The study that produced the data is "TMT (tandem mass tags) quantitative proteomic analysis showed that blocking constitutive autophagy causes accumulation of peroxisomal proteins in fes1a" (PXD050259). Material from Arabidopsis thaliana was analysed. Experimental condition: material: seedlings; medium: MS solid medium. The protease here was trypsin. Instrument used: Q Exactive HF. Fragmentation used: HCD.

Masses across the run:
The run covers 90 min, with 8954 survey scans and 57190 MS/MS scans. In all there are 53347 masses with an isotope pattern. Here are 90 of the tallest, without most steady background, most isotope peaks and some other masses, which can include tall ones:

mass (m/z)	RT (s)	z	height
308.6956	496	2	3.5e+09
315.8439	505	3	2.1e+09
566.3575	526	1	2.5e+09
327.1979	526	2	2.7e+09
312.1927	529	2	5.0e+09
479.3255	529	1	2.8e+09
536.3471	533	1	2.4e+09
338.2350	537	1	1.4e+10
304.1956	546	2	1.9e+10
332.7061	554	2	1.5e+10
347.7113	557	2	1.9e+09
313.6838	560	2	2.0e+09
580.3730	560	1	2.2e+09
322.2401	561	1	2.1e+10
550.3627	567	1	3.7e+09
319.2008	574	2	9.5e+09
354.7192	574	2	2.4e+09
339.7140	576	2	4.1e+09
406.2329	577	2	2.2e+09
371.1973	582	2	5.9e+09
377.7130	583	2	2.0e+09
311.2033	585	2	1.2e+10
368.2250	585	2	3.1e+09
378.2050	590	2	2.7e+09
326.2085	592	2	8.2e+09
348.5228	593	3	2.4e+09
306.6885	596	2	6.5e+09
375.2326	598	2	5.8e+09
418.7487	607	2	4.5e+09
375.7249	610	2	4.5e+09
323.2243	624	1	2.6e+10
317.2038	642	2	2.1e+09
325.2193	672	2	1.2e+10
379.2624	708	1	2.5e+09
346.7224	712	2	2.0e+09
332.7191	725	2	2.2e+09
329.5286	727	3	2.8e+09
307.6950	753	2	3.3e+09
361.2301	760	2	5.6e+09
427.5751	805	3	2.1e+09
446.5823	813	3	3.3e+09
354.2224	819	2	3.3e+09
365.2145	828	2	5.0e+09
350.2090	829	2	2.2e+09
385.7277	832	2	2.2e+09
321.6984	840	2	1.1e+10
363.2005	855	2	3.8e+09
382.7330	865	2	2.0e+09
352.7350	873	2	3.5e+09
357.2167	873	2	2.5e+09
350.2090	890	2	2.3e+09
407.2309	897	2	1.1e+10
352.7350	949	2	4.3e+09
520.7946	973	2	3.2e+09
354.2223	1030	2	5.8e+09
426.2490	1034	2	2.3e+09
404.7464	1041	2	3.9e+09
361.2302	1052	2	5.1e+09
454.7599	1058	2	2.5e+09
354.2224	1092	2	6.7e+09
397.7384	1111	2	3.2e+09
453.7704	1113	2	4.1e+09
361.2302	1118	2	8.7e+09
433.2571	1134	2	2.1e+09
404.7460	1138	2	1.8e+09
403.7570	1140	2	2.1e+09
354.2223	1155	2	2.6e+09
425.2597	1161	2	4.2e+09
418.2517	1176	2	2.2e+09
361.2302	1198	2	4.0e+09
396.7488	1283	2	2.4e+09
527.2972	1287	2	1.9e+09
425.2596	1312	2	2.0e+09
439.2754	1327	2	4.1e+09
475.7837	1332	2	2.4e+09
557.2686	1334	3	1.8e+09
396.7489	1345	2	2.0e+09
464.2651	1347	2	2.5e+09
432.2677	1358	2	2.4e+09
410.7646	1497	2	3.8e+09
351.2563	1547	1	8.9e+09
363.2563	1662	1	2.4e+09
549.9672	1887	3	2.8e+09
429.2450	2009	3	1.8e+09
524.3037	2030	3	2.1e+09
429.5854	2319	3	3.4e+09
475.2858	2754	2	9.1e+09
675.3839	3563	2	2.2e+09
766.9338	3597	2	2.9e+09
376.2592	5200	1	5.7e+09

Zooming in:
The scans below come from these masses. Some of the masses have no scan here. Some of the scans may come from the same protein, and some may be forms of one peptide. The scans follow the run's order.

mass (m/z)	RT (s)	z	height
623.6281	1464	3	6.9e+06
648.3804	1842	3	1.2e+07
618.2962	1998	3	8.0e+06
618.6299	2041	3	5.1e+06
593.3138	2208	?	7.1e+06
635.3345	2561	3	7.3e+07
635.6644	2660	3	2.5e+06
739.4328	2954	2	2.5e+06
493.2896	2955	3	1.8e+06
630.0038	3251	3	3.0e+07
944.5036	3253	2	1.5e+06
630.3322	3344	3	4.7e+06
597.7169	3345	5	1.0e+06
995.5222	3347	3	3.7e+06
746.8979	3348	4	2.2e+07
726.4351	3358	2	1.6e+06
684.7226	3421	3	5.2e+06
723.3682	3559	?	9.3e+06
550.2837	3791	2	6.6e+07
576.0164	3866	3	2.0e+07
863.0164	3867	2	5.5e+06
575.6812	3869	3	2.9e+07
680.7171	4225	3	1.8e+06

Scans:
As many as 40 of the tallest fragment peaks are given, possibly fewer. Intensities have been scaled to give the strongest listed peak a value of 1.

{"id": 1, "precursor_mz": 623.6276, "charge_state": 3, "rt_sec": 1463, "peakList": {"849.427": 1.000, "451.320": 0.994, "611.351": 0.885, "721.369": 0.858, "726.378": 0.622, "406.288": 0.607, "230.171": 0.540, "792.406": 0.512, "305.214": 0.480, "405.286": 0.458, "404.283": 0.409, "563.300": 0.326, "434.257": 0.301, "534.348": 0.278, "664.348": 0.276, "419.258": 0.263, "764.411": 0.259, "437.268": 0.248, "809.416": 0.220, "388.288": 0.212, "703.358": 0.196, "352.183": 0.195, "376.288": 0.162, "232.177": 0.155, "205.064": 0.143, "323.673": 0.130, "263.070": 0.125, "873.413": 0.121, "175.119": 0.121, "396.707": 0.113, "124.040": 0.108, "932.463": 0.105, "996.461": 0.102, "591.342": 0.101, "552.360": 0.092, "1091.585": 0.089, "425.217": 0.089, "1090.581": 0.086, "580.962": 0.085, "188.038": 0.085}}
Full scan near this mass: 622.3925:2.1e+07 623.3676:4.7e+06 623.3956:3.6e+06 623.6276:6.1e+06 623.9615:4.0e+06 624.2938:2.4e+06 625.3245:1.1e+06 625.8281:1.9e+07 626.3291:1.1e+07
Possible sequences:
#1 (tmtpro)-EETGAGM(ox)M(ox)DC(cam)K(tmtpro): 0.99
From: Polyprotein of EF-Ts, chloroplastic (PETs, Q9SZD6)
Fragment assignments:
205.064 int GM(ox)
263.070 int M(ox)D
305.214 intact tag
434.257 b1
451.320 y1
563.300 b2
611.351 y2
664.348 b3
703.358 b4-H2O
721.369 b4
726.378 y3
764.411 a5
792.406 b5
809.416 y4-CH4SO
849.427 b6
873.413 y4
932.463 b7-CH4SO
996.461 b7

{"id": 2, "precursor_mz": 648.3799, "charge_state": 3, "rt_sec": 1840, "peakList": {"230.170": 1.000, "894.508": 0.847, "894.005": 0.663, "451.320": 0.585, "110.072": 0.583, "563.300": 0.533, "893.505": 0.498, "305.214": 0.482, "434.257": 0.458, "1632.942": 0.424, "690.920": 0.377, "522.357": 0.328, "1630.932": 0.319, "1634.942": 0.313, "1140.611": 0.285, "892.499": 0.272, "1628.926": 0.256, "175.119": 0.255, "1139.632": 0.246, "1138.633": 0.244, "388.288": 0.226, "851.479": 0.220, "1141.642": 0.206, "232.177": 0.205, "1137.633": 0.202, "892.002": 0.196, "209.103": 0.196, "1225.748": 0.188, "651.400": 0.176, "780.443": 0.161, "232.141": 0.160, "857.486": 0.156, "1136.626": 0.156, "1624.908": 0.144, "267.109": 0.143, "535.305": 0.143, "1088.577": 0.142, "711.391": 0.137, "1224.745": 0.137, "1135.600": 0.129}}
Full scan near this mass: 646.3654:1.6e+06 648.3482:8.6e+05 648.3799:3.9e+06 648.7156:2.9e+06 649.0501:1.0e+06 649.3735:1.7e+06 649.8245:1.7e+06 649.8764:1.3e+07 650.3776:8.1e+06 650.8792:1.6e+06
Possible sequences:
#1 (tmtpro)-EEPK(tmtpro)AEEAK(tmtpro): 0.99
From: Polyprotein of EF-Ts, chloroplastic (PETs, Q9SZD6)
Fragment assignments:
305.214 intact tag
434.257 b1
451.320 y1
522.357 y2
535.305 a2
563.300 b2
651.400 y3
690.920 y7^2
711.391 b7^2
780.443 y4
851.479 y5

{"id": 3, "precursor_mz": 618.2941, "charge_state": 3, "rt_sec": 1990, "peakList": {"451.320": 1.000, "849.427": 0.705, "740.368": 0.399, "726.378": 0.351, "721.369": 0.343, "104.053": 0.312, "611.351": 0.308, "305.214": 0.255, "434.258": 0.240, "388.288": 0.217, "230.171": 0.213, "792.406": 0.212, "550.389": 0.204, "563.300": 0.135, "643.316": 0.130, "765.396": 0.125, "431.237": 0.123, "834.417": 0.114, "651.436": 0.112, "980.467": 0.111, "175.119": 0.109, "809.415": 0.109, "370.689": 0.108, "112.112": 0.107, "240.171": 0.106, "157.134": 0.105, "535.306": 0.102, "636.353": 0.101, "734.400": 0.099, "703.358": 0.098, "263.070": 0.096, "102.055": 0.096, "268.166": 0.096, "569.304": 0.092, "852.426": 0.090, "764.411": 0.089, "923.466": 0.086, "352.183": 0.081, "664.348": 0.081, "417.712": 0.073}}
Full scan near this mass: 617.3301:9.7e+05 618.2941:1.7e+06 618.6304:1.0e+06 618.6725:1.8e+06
Against scan 1, the neutral mass is about 16.00 Da lighter. The peaks in common include scan 1's b2, b3, b4, b5, b6, y1, y2 and y3. Shifted by that mass: scan 1's b7 to 980.467.
Possible sequences:
#1 (tmtpro)-EETGAGMM(ox)DC(cam)K(tmtpro): 0.95
#2 (tmtpro)-EETGAGM(ox)MDC(cam)K(tmtpro): 0.05
These differ only in where the modification sits.
From: Polyprotein of EF-Ts, chloroplastic (PETs, Q9SZD6)
Fragment assignments for the leading candidate:
102.055 immonium E
104.053 immonium M
263.070 int M(ox)D
305.214 intact tag
434.258 b1
451.320 y1
535.306 a2
563.300 b2
611.351 y2
636.353 a3
664.348 b3
703.358 b4-H2O
721.369 b4
726.378 y3
764.411 a5
792.406 b5
809.415 y4-CH4SO
849.427 b6
980.467 b7

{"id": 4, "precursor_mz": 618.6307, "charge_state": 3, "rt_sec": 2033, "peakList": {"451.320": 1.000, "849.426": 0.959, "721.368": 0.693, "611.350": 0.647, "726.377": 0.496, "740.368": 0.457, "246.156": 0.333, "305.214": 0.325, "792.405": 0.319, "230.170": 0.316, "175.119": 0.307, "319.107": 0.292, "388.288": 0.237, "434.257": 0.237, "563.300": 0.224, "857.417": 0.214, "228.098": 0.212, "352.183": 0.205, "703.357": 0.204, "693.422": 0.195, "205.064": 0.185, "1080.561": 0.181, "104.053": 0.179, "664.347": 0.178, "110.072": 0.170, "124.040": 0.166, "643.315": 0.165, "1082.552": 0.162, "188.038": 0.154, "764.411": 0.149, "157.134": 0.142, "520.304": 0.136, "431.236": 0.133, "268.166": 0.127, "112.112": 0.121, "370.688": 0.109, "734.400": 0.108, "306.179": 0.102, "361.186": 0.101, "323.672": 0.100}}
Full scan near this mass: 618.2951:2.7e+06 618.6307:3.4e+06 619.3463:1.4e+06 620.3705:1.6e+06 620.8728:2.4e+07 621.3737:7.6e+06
Possible sequences:
#1 (tmtpro)-EETGAGM(ox)MDC(cam)K(tmtpro) selected as M+1: 0.90
#2 (tmtpro)-EETGAGMM(ox)DC(cam)K(tmtpro) selected as M+1: 0.05
These differ only in where the modification sits.
From: Polyprotein of EF-Ts, chloroplastic (PETs, Q9SZD6)
Fragment assignments for the leading candidate:
104.053 immonium M
205.064 int GM(ox)
305.214 intact tag
306.179 y2^2
434.257 b1
451.320 y1
563.300 b2
611.350 y2
664.347 b3
703.357 b4-H2O
721.368 b4
726.377 y3
764.411 a5
792.405 b5
849.426 b6
857.417 y4

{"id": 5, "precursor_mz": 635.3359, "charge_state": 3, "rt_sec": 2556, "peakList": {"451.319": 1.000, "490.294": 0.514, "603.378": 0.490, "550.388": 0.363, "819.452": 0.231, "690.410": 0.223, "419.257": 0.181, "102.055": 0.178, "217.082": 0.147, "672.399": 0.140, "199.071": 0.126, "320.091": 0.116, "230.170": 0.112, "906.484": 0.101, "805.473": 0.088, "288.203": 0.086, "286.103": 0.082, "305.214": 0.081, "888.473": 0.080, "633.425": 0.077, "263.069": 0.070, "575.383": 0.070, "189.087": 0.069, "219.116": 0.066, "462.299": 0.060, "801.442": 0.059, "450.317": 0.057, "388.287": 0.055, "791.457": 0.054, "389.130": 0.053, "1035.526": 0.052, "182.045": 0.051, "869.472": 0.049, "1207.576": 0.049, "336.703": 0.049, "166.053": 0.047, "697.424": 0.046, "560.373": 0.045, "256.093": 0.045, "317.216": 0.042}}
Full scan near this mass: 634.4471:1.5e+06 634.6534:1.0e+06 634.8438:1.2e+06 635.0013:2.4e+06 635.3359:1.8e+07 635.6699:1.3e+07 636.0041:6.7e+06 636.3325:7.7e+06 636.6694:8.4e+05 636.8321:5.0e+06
Possible sequences:
#1 (tmtpro)-NALSESEGDM(ox)VK(tmtpro): 0.99
From: Polyprotein of EF-Ts, chloroplastic (PETs, Q9SZD6)
Fragment assignments:
102.055 immonium E
189.087 int SE-CO
199.071 int SE-H2O
217.082 int SE
263.069 int DM(ox)
305.214 intact tag
320.091 int GDM(ox)
389.130 int SEGD
419.257 b1
451.319 y1
462.299 a2
490.294 b2
550.388 y2
575.383 a3
603.378 b3
633.425 y3-CH4SO
672.399 b4-H2O
690.410 b4
697.424 y3
791.457 a5
801.442 b5-H2O
805.473 y5-CH4SO
819.452 b5
869.472 y5
888.473 b6-H2O
906.484 b6
1035.526 b7
1207.576 b9

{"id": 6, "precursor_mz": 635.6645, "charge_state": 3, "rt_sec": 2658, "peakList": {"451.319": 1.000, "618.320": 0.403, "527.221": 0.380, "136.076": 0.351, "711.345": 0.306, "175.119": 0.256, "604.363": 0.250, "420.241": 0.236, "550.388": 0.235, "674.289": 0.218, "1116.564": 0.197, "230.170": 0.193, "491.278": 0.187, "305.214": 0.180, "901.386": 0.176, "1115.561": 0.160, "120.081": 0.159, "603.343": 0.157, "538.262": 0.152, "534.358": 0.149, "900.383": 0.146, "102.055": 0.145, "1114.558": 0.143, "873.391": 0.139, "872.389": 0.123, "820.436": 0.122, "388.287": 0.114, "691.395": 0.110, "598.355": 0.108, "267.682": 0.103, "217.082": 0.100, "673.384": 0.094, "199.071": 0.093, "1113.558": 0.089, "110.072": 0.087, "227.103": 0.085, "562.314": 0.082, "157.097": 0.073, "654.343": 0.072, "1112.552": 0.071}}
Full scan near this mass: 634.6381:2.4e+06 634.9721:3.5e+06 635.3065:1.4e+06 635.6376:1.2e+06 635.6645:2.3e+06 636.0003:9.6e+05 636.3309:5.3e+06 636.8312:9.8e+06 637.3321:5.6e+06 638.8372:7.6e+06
Relative to scan 5, this peptide measures about 0.99 Da heavier. Recurring here: scan 5's y1 and y2. Moved by the same mass: scan 5's b1 to 420.241, b2 to 491.278, b3 to 604.363, b4 to 691.395, b5 to 820.436.
Possible sequences:
#1 (tmtpro)-N(deam)ALSESEGDM(ox)VK(tmtpro): 0.99
From: Polyprotein of EF-Ts, chloroplastic (PETs, Q9SZD6)
Fragment assignments:
102.055 immonium E
305.214 intact tag
420.241 b1
451.319 y1
491.278 b2
550.388 y2
604.363 b3
673.384 b4-H2O
691.395 b4
820.436 b5

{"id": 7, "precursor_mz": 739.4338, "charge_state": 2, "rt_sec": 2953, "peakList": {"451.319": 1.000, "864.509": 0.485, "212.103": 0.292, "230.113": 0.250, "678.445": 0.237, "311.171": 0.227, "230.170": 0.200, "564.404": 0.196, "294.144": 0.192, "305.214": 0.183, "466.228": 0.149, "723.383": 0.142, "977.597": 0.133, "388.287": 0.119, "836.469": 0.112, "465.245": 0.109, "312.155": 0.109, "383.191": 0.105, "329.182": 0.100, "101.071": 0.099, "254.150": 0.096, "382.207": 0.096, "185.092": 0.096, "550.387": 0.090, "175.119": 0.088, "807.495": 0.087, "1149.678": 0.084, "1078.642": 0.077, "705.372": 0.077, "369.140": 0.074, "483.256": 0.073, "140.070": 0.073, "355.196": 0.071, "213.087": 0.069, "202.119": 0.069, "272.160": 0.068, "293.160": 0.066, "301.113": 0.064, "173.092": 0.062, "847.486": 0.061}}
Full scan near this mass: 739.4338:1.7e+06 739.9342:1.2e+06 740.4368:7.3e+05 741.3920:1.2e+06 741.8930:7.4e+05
Possible sequences:
#1 QTVATLGENIK(tmtpro): 0.99
From: Polyprotein of EF-Ts, chloroplastic (PETs, Q9SZD6)
Fragment assignments:
101.071 a1
173.092 int AT
202.119 a2
212.103 b2-H2O
213.087 b2-NH3
230.113 b2
254.150 int TVA-H2O
272.160 int TVA
301.113 int GEN
305.214 intact tag
311.171 b3-H2O
312.155 b3-NH3
329.182 b3
382.207 b4-H2O
383.191 b4-NH3
451.319 y1
483.256 b5-H2O
564.404 y2
678.445 y3
807.495 y4
847.486 y5-NH3
864.509 y5
977.597 y6
1078.642 y7
1149.678 y8

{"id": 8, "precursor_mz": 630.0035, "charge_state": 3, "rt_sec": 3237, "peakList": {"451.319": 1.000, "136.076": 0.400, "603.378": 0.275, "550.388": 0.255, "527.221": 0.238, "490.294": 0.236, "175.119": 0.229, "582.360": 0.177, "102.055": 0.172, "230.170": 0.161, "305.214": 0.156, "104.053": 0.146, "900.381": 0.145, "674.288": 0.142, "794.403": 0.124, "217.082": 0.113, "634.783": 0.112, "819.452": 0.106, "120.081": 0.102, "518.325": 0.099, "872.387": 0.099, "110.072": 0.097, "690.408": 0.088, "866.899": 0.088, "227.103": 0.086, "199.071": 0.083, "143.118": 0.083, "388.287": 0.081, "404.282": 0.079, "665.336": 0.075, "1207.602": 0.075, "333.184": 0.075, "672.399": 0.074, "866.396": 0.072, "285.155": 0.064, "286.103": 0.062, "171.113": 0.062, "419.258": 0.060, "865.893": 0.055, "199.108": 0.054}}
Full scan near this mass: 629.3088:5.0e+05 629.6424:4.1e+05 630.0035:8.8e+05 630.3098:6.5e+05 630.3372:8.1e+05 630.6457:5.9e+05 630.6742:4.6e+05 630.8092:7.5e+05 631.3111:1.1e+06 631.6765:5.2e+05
Against scan 5, the neutral mass is about 16.00 Da lighter. The peaks in common include scan 5's b1, b2, b3, b4, b5, y1 and y2.
Possible sequences:
#1 (tmtpro)-NALSESEGDMVK(tmtpro): 0.99
From: Polyprotein of EF-Ts, chloroplastic (PETs, Q9SZD6)
Fragment assignments:
102.055 immonium E
104.053 immonium M
305.214 intact tag
419.258 b1
451.319 y1
490.294 b2
550.388 y2
603.378 b3
672.399 b4-H2O
690.408 b4
819.452 b5

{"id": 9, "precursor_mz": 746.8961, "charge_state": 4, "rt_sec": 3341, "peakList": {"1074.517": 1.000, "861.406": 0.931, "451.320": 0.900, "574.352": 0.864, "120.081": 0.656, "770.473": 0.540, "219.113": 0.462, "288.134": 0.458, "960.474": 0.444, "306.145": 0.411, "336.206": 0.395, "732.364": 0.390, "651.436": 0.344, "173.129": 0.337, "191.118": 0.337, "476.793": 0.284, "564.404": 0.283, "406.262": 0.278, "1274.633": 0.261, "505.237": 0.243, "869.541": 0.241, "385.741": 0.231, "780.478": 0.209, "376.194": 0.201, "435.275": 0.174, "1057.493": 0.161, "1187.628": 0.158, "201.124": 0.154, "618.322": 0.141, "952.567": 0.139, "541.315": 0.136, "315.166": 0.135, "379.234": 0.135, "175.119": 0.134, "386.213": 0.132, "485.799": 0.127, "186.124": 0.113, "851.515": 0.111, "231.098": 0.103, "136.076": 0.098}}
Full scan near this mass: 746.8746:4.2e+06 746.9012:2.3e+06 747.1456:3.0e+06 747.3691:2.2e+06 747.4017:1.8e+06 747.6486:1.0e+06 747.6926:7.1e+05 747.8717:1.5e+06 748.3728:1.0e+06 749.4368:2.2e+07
Possible sequences:
#1 (tmtpro)-TPAPVVTEASSEESGNTATAESIK(tmtpro): 0.90
From: Polyprotein of EF-Ts, chloroplastic (PETs, Q9SZD6)
Fragment assignments:
406.262 b1
451.320 y1
564.404 y2
574.352 b3
651.436 y3
770.473 b5
780.478 y4
851.515 y5
869.541 b6
952.567 y6

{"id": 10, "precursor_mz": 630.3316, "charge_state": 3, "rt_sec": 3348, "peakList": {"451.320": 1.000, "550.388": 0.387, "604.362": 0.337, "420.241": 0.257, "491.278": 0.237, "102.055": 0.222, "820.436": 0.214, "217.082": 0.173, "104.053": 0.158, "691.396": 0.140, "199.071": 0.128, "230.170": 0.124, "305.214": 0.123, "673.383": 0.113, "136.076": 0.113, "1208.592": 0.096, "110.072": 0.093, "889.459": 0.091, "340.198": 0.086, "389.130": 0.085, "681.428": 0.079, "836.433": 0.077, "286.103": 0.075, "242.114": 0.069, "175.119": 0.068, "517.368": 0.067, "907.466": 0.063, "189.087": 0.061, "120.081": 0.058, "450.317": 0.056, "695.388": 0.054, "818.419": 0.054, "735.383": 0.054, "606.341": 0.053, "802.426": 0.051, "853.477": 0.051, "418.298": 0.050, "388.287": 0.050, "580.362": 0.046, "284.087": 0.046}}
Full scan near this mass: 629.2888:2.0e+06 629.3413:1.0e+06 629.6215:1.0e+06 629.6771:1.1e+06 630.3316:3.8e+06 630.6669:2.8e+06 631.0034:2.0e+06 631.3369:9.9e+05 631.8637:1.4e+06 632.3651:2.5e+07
Compared with scan 8, this peptide measures about 0.98 Da heavier. Shared peaks include that scan's y1 and y2. Shifted by that mass: that scan's b1 to 420.241, b2 to 491.278, b3 to 604.362, b4 to 691.396, b5 to 820.436.
Possible sequences:
#1 (tmtpro)-N(deam)ALSESEGDMVK(tmtpro): 0.99
From: Polyprotein of EF-Ts, chloroplastic (PETs, Q9SZD6)
Fragment assignments:
102.055 immonium E
104.053 immonium M
189.087 int SE-CO
199.071 int SE-H2O
217.082 int SE
305.214 intact tag
389.130 int SEGD
420.241 b1
451.320 y1
491.278 b2
550.388 y2
604.362 b3
673.383 b4-H2O
681.428 y3
691.396 b4
735.383 y11^2
802.426 b5-H2O
820.436 b5
853.477 y5
889.459 b6-H2O
907.466 b6

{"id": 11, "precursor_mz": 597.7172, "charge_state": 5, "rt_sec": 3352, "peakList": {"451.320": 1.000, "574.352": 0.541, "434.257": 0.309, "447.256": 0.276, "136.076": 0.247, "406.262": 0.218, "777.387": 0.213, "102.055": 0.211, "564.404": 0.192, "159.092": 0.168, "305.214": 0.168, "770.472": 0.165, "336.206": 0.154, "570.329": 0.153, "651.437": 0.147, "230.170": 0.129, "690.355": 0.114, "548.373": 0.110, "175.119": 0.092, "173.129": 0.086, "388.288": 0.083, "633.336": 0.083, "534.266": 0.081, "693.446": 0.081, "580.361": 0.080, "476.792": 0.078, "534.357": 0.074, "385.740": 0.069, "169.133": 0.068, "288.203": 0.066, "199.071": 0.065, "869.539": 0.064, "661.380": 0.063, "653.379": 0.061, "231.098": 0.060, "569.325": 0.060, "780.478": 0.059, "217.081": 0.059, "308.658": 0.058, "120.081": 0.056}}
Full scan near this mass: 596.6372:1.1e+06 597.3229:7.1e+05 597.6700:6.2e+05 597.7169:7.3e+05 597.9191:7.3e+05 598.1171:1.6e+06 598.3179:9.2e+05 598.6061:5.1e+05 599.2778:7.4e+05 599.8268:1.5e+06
The same neutral mass as scan 9, at another charge and at about the same time. Shared peaks include that scan's b1, b3, b5, b6, y1, y2, y3 and y4.
Possible sequences:
#1 (tmtpro)-TPAPVVTEASSEESGNTATAESIK(tmtpro): 0.90
From: Polyprotein of EF-Ts, chloroplastic (PETs, Q9SZD6)
Fragment assignments:
102.055 immonium E
199.071 int SE-H2O
217.081 int SE
231.098 int TE
305.214 intact tag
406.262 b1
451.320 y1
564.404 y2
574.352 b3
651.437 y3
770.472 b5
780.478 y4
869.539 b6

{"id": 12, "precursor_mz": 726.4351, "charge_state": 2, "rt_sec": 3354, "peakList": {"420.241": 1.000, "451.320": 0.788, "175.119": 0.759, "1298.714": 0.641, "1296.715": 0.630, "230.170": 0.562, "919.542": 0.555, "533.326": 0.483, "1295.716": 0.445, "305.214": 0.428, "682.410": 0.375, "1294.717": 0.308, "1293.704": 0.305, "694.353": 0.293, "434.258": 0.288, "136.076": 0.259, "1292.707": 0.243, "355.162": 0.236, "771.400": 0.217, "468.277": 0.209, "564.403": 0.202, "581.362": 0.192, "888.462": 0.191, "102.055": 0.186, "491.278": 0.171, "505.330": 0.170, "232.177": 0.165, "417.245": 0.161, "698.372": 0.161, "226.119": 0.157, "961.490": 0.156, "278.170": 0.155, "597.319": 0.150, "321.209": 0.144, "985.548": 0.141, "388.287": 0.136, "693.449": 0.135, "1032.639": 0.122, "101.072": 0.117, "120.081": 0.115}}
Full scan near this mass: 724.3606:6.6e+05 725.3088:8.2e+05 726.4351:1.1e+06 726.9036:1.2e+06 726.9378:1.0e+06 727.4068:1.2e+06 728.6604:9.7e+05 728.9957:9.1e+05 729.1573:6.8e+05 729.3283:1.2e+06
Possible sequences:
#1 (tmtpro)-DIPEEIK(tmtpro): 0.98
From: Polyprotein of EF-Ts, chloroplastic (PETs, Q9SZD6) (or a close relative)
Fragment assignments:
102.055 immonium E
305.214 intact tag
420.241 b1
451.320 y1
505.330 a2
533.326 b2
564.403 y2
693.449 y3
888.462 b5
919.542 y5

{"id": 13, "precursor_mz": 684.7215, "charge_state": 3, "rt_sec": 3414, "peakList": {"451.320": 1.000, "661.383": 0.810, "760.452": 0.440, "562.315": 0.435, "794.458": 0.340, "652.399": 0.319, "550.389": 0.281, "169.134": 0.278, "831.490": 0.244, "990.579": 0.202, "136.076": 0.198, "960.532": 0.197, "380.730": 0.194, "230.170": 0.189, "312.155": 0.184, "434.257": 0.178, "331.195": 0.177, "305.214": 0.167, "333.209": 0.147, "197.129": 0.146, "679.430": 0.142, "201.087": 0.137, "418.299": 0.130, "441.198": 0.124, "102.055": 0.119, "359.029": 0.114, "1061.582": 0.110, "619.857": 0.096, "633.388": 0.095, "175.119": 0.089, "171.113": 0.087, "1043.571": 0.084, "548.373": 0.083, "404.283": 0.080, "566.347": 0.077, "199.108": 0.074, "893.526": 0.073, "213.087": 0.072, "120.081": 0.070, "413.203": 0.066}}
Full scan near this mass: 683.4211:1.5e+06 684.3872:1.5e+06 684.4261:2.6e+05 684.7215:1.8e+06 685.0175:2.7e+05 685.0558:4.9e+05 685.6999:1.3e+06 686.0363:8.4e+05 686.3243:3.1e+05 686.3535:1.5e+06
Possible sequences:
#1 (tmtpro)-EQVVAETPVDEVK(tmtpro) selected as M+1: 0.99
From: Polyprotein of EF-Ts, chloroplastic (PETs, Q9SZD6)
Fragment assignments:
102.055 immonium E
169.134 int PV-CO
171.113 int VA
197.129 int PV
199.108 int TP
201.087 int AE
305.214 intact tag
312.155 int PVD
413.203 int TPVD
434.257 b1
441.198 int PVDE
451.320 y1
550.389 y2
562.315 b2
633.388 a3
661.383 b3
679.430 y3
760.452 b4
794.458 y4
831.490 b5
893.526 y5
960.532 b6
990.579 y6
1043.571 b7-H2O
1061.582 b7

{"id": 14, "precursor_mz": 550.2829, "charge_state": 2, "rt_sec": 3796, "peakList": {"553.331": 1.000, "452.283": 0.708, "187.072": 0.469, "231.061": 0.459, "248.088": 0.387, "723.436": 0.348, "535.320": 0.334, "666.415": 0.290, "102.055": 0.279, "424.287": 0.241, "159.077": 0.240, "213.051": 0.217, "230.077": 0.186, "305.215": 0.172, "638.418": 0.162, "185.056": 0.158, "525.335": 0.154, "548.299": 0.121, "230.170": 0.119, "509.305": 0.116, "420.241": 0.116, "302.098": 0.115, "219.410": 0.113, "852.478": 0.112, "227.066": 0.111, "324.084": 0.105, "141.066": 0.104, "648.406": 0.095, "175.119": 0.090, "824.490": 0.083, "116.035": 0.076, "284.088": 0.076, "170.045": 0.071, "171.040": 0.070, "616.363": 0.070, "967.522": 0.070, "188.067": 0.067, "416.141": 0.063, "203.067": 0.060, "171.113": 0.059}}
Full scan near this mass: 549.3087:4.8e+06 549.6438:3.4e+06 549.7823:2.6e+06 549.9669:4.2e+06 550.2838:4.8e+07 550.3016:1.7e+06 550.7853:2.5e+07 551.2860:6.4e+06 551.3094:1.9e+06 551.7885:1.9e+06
Possible sequences:
#1 (tmtpro)-FTLGEDN: 0.98
From: Polyprotein of EF-Ts, chloroplastic (PETs, Q9SZD6)
Fragment assignments:
102.055 immonium E
116.035 y1-NH3
159.077 int GE-CO
171.113 int LG
187.072 int GE
230.077 y2-H2O
231.061 y2-NH3
248.088 y2
284.088 int GED-H2O
302.098 int GED
305.215 intact tag
416.141 y4-H2O
424.287 a1
452.283 b1
525.335 a2
535.320 b2-H2O
553.331 b2
638.418 a3
648.406 b3-H2O
666.415 b3
723.436 b4
824.490 a5
852.478 b5

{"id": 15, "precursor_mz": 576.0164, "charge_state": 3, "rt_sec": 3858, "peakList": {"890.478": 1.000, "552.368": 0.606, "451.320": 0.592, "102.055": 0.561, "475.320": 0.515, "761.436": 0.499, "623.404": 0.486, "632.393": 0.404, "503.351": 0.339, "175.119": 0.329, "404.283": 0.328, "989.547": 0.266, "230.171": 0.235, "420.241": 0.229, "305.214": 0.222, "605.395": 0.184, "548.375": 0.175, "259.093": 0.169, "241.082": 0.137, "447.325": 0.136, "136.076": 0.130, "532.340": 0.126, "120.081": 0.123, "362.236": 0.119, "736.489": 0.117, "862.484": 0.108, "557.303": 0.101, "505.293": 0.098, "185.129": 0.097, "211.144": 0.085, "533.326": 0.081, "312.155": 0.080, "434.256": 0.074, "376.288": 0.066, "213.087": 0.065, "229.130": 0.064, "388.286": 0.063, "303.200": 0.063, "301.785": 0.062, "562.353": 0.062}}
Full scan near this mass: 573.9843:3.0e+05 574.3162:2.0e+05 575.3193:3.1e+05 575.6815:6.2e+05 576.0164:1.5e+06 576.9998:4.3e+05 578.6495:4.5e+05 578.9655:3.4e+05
Possible sequences:
#1 (tmtpro)-VVEEEVIATK(tmtpro) selected as M+1: 0.99
From: Polyprotein of EF-Ts, chloroplastic (PETs, Q9SZD6)
Fragment assignments:
102.055 immonium E
185.129 int IA
241.082 int EE-H2O
259.093 int EE
303.200 y3-H2O^2
305.214 intact tag
376.288 a1
404.283 b1
451.320 y1
503.351 b2
552.368 y2
605.395 y3-H2O
623.404 y3
632.393 b3
736.489 y4
761.436 b4
862.484 a5
890.478 b5
989.547 b6

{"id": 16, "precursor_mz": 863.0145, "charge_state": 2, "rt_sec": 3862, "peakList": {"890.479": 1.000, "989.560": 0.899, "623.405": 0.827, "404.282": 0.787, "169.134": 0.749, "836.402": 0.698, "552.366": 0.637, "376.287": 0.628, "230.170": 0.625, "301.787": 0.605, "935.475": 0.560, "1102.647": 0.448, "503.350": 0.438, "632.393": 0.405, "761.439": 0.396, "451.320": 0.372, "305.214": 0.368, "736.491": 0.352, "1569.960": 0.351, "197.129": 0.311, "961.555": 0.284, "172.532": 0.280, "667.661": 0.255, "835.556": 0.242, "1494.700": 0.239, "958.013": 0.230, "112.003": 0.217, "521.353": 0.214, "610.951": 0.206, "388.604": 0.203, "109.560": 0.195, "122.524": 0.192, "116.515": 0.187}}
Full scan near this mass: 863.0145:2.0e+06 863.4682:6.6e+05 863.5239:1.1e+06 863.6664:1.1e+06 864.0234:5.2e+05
Possible sequences:
#1 (tmtpro)-VVEEEVIATK(tmtpro): 0.99
From: Polyprotein of EF-Ts, chloroplastic (PETs, Q9SZD6)
Fragment assignments:
305.214 intact tag
376.287 a1
404.282 b1
451.320 y1
503.350 b2
552.366 y2
623.405 y3
632.393 b3
736.491 y4
761.439 b4
835.556 y5
890.479 b5
961.555 a6
989.560 b6
1102.647 b7

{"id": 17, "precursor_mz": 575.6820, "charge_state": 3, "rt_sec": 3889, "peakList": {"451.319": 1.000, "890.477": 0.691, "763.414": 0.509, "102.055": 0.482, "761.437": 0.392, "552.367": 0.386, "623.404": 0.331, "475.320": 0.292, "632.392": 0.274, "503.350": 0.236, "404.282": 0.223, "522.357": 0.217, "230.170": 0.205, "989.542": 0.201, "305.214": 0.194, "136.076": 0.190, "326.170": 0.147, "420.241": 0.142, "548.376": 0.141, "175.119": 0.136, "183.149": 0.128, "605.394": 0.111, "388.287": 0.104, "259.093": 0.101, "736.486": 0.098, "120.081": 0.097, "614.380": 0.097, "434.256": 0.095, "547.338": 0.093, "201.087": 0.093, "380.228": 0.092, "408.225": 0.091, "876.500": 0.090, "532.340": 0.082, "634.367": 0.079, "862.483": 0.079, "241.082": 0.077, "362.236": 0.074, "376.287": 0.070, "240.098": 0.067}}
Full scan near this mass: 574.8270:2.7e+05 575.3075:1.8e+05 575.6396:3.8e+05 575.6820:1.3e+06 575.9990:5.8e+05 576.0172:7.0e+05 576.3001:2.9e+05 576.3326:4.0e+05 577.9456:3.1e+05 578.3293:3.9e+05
The same neutral mass as scan 16, at another charge and at about the same time. Recurring here: scan 16's b3, b4, b5, b6, y1, y2, y3 and y4.
Possible sequences:
#1 (tmtpro)-VVEEEVIATK(tmtpro): 0.99
From: Polyprotein of EF-Ts, chloroplastic (PETs, Q9SZD6)
Fragment assignments:
102.055 immonium E
241.082 int EE-H2O
259.093 int EE
305.214 intact tag
376.287 a1
404.282 b1
451.319 y1
503.350 b2
552.367 y2
605.394 y3-H2O
614.380 b3-H2O
623.404 y3
632.392 b3
736.486 y4
761.437 b4
862.483 a5
890.477 b5
989.542 b6

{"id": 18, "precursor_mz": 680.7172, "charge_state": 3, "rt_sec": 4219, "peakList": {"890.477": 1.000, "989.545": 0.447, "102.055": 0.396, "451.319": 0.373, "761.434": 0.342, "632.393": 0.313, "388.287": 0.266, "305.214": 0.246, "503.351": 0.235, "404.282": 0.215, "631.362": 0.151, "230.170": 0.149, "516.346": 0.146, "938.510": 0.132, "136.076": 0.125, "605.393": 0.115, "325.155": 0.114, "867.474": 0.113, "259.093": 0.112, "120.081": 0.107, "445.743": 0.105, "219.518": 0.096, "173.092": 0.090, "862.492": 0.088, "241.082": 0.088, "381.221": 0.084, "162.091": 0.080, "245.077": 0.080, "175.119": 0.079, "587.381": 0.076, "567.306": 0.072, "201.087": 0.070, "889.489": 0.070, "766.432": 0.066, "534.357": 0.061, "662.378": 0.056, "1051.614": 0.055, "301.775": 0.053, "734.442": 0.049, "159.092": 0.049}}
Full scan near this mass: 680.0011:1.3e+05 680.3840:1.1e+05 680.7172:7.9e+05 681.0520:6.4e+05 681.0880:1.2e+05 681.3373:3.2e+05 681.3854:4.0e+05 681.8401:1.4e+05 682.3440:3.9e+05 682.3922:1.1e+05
Against scan 17, the neutral mass is about 315.11 Da heavier. Shared peaks include scan 17's b1, b2, b3, b4, b5 and b6. Shifted by that mass: that scan's y1 to 766.432 (y4 here), y2 to 867.474 (y5 here), y3 to 938.510 (y6 here).
Possible sequences:
#1 (tmtpro)-VVEEEVIATK(tmtpro)AED: 0.99
From: Polyprotein of EF-Ts, chloroplastic (PETs, Q9SZD6)
Fragment assignments:
102.055 immonium E
173.092 int AT
201.087 int AE
241.082 int EE-H2O
245.077 y2-H2O
259.093 int EE
305.214 intact tag
404.282 b1
503.351 b2
516.346 int TK(tmtpro)-H2O
534.357 int TK(tmtpro)
587.381 int ATK(tmtpro)-H2O
605.393 int ATK(tmtpro)
632.393 b3
761.434 b4
766.432 y4
867.474 y5
890.477 b5
938.510 y6
989.545 b6

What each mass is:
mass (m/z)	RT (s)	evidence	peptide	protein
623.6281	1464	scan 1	(tmtpro)-EETGAGM(ox)M(ox)DC(cam)K(tmtpro)	PETs
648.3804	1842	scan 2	(tmtpro)-EEPK(tmtpro)AEEAK(tmtpro)	PETs
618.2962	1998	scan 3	(tmtpro)-EETGAGMM(ox)DC(cam)K(tmtpro) (site uncertain)	PETs
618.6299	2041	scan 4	(tmtpro)-EETGAGM(ox)MDC(cam)K(tmtpro) selected as M+1 (site uncertain)	PETs
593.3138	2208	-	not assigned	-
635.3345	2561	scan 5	(tmtpro)-NALSESEGDM(ox)VK(tmtpro)	PETs
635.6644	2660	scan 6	(tmtpro)-N(deam)ALSESEGDM(ox)VK(tmtpro)	PETs
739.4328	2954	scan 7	QTVATLGENIK(tmtpro)	PETs
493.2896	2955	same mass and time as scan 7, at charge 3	QTVATLGENIK(tmtpro)	PETs
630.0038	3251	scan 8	(tmtpro)-NALSESEGDMVK(tmtpro)	PETs
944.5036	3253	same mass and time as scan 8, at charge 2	(tmtpro)-NALSESEGDMVK(tmtpro)	PETs
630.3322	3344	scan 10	(tmtpro)-N(deam)ALSESEGDMVK(tmtpro)	PETs
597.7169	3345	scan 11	(tmtpro)-TPAPVVTEASSEESGNTATAESIK(tmtpro)	PETs
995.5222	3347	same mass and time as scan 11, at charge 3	(tmtpro)-TPAPVVTEASSEESGNTATAESIK(tmtpro)	PETs
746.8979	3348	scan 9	(tmtpro)-TPAPVVTEASSEESGNTATAESIK(tmtpro)	PETs
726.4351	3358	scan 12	(tmtpro)-DIPEEIK(tmtpro)	PETs (or a close relative)
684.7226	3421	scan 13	(tmtpro)-EQVVAETPVDEVK(tmtpro) selected as M+1	PETs
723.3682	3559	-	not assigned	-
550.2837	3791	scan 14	(tmtpro)-FTLGEDN	PETs
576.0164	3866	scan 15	(tmtpro)-VVEEEVIATK(tmtpro) selected as M+1	PETs
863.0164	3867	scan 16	(tmtpro)-VVEEEVIATK(tmtpro)	PETs
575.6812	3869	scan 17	(tmtpro)-VVEEEVIATK(tmtpro)	PETs
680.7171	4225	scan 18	(tmtpro)-VVEEEVIATK(tmtpro)AED	PETs

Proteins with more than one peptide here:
- Scans 1, 2, 3, 4, 5, 6, 7, 8, 9, 10, 11, 12, 13, 14, 15, 16, 17 and 18: 10 peptides of Polyprotein of EF-Ts, chloroplastic (PETs, Q9SZD6). These scans cover residues 407-419, 481-517, 529-551, 738-746, 867-873, 930-940 and 947-953 of its 953 residues. 1 of the peptides could also come from a close relative.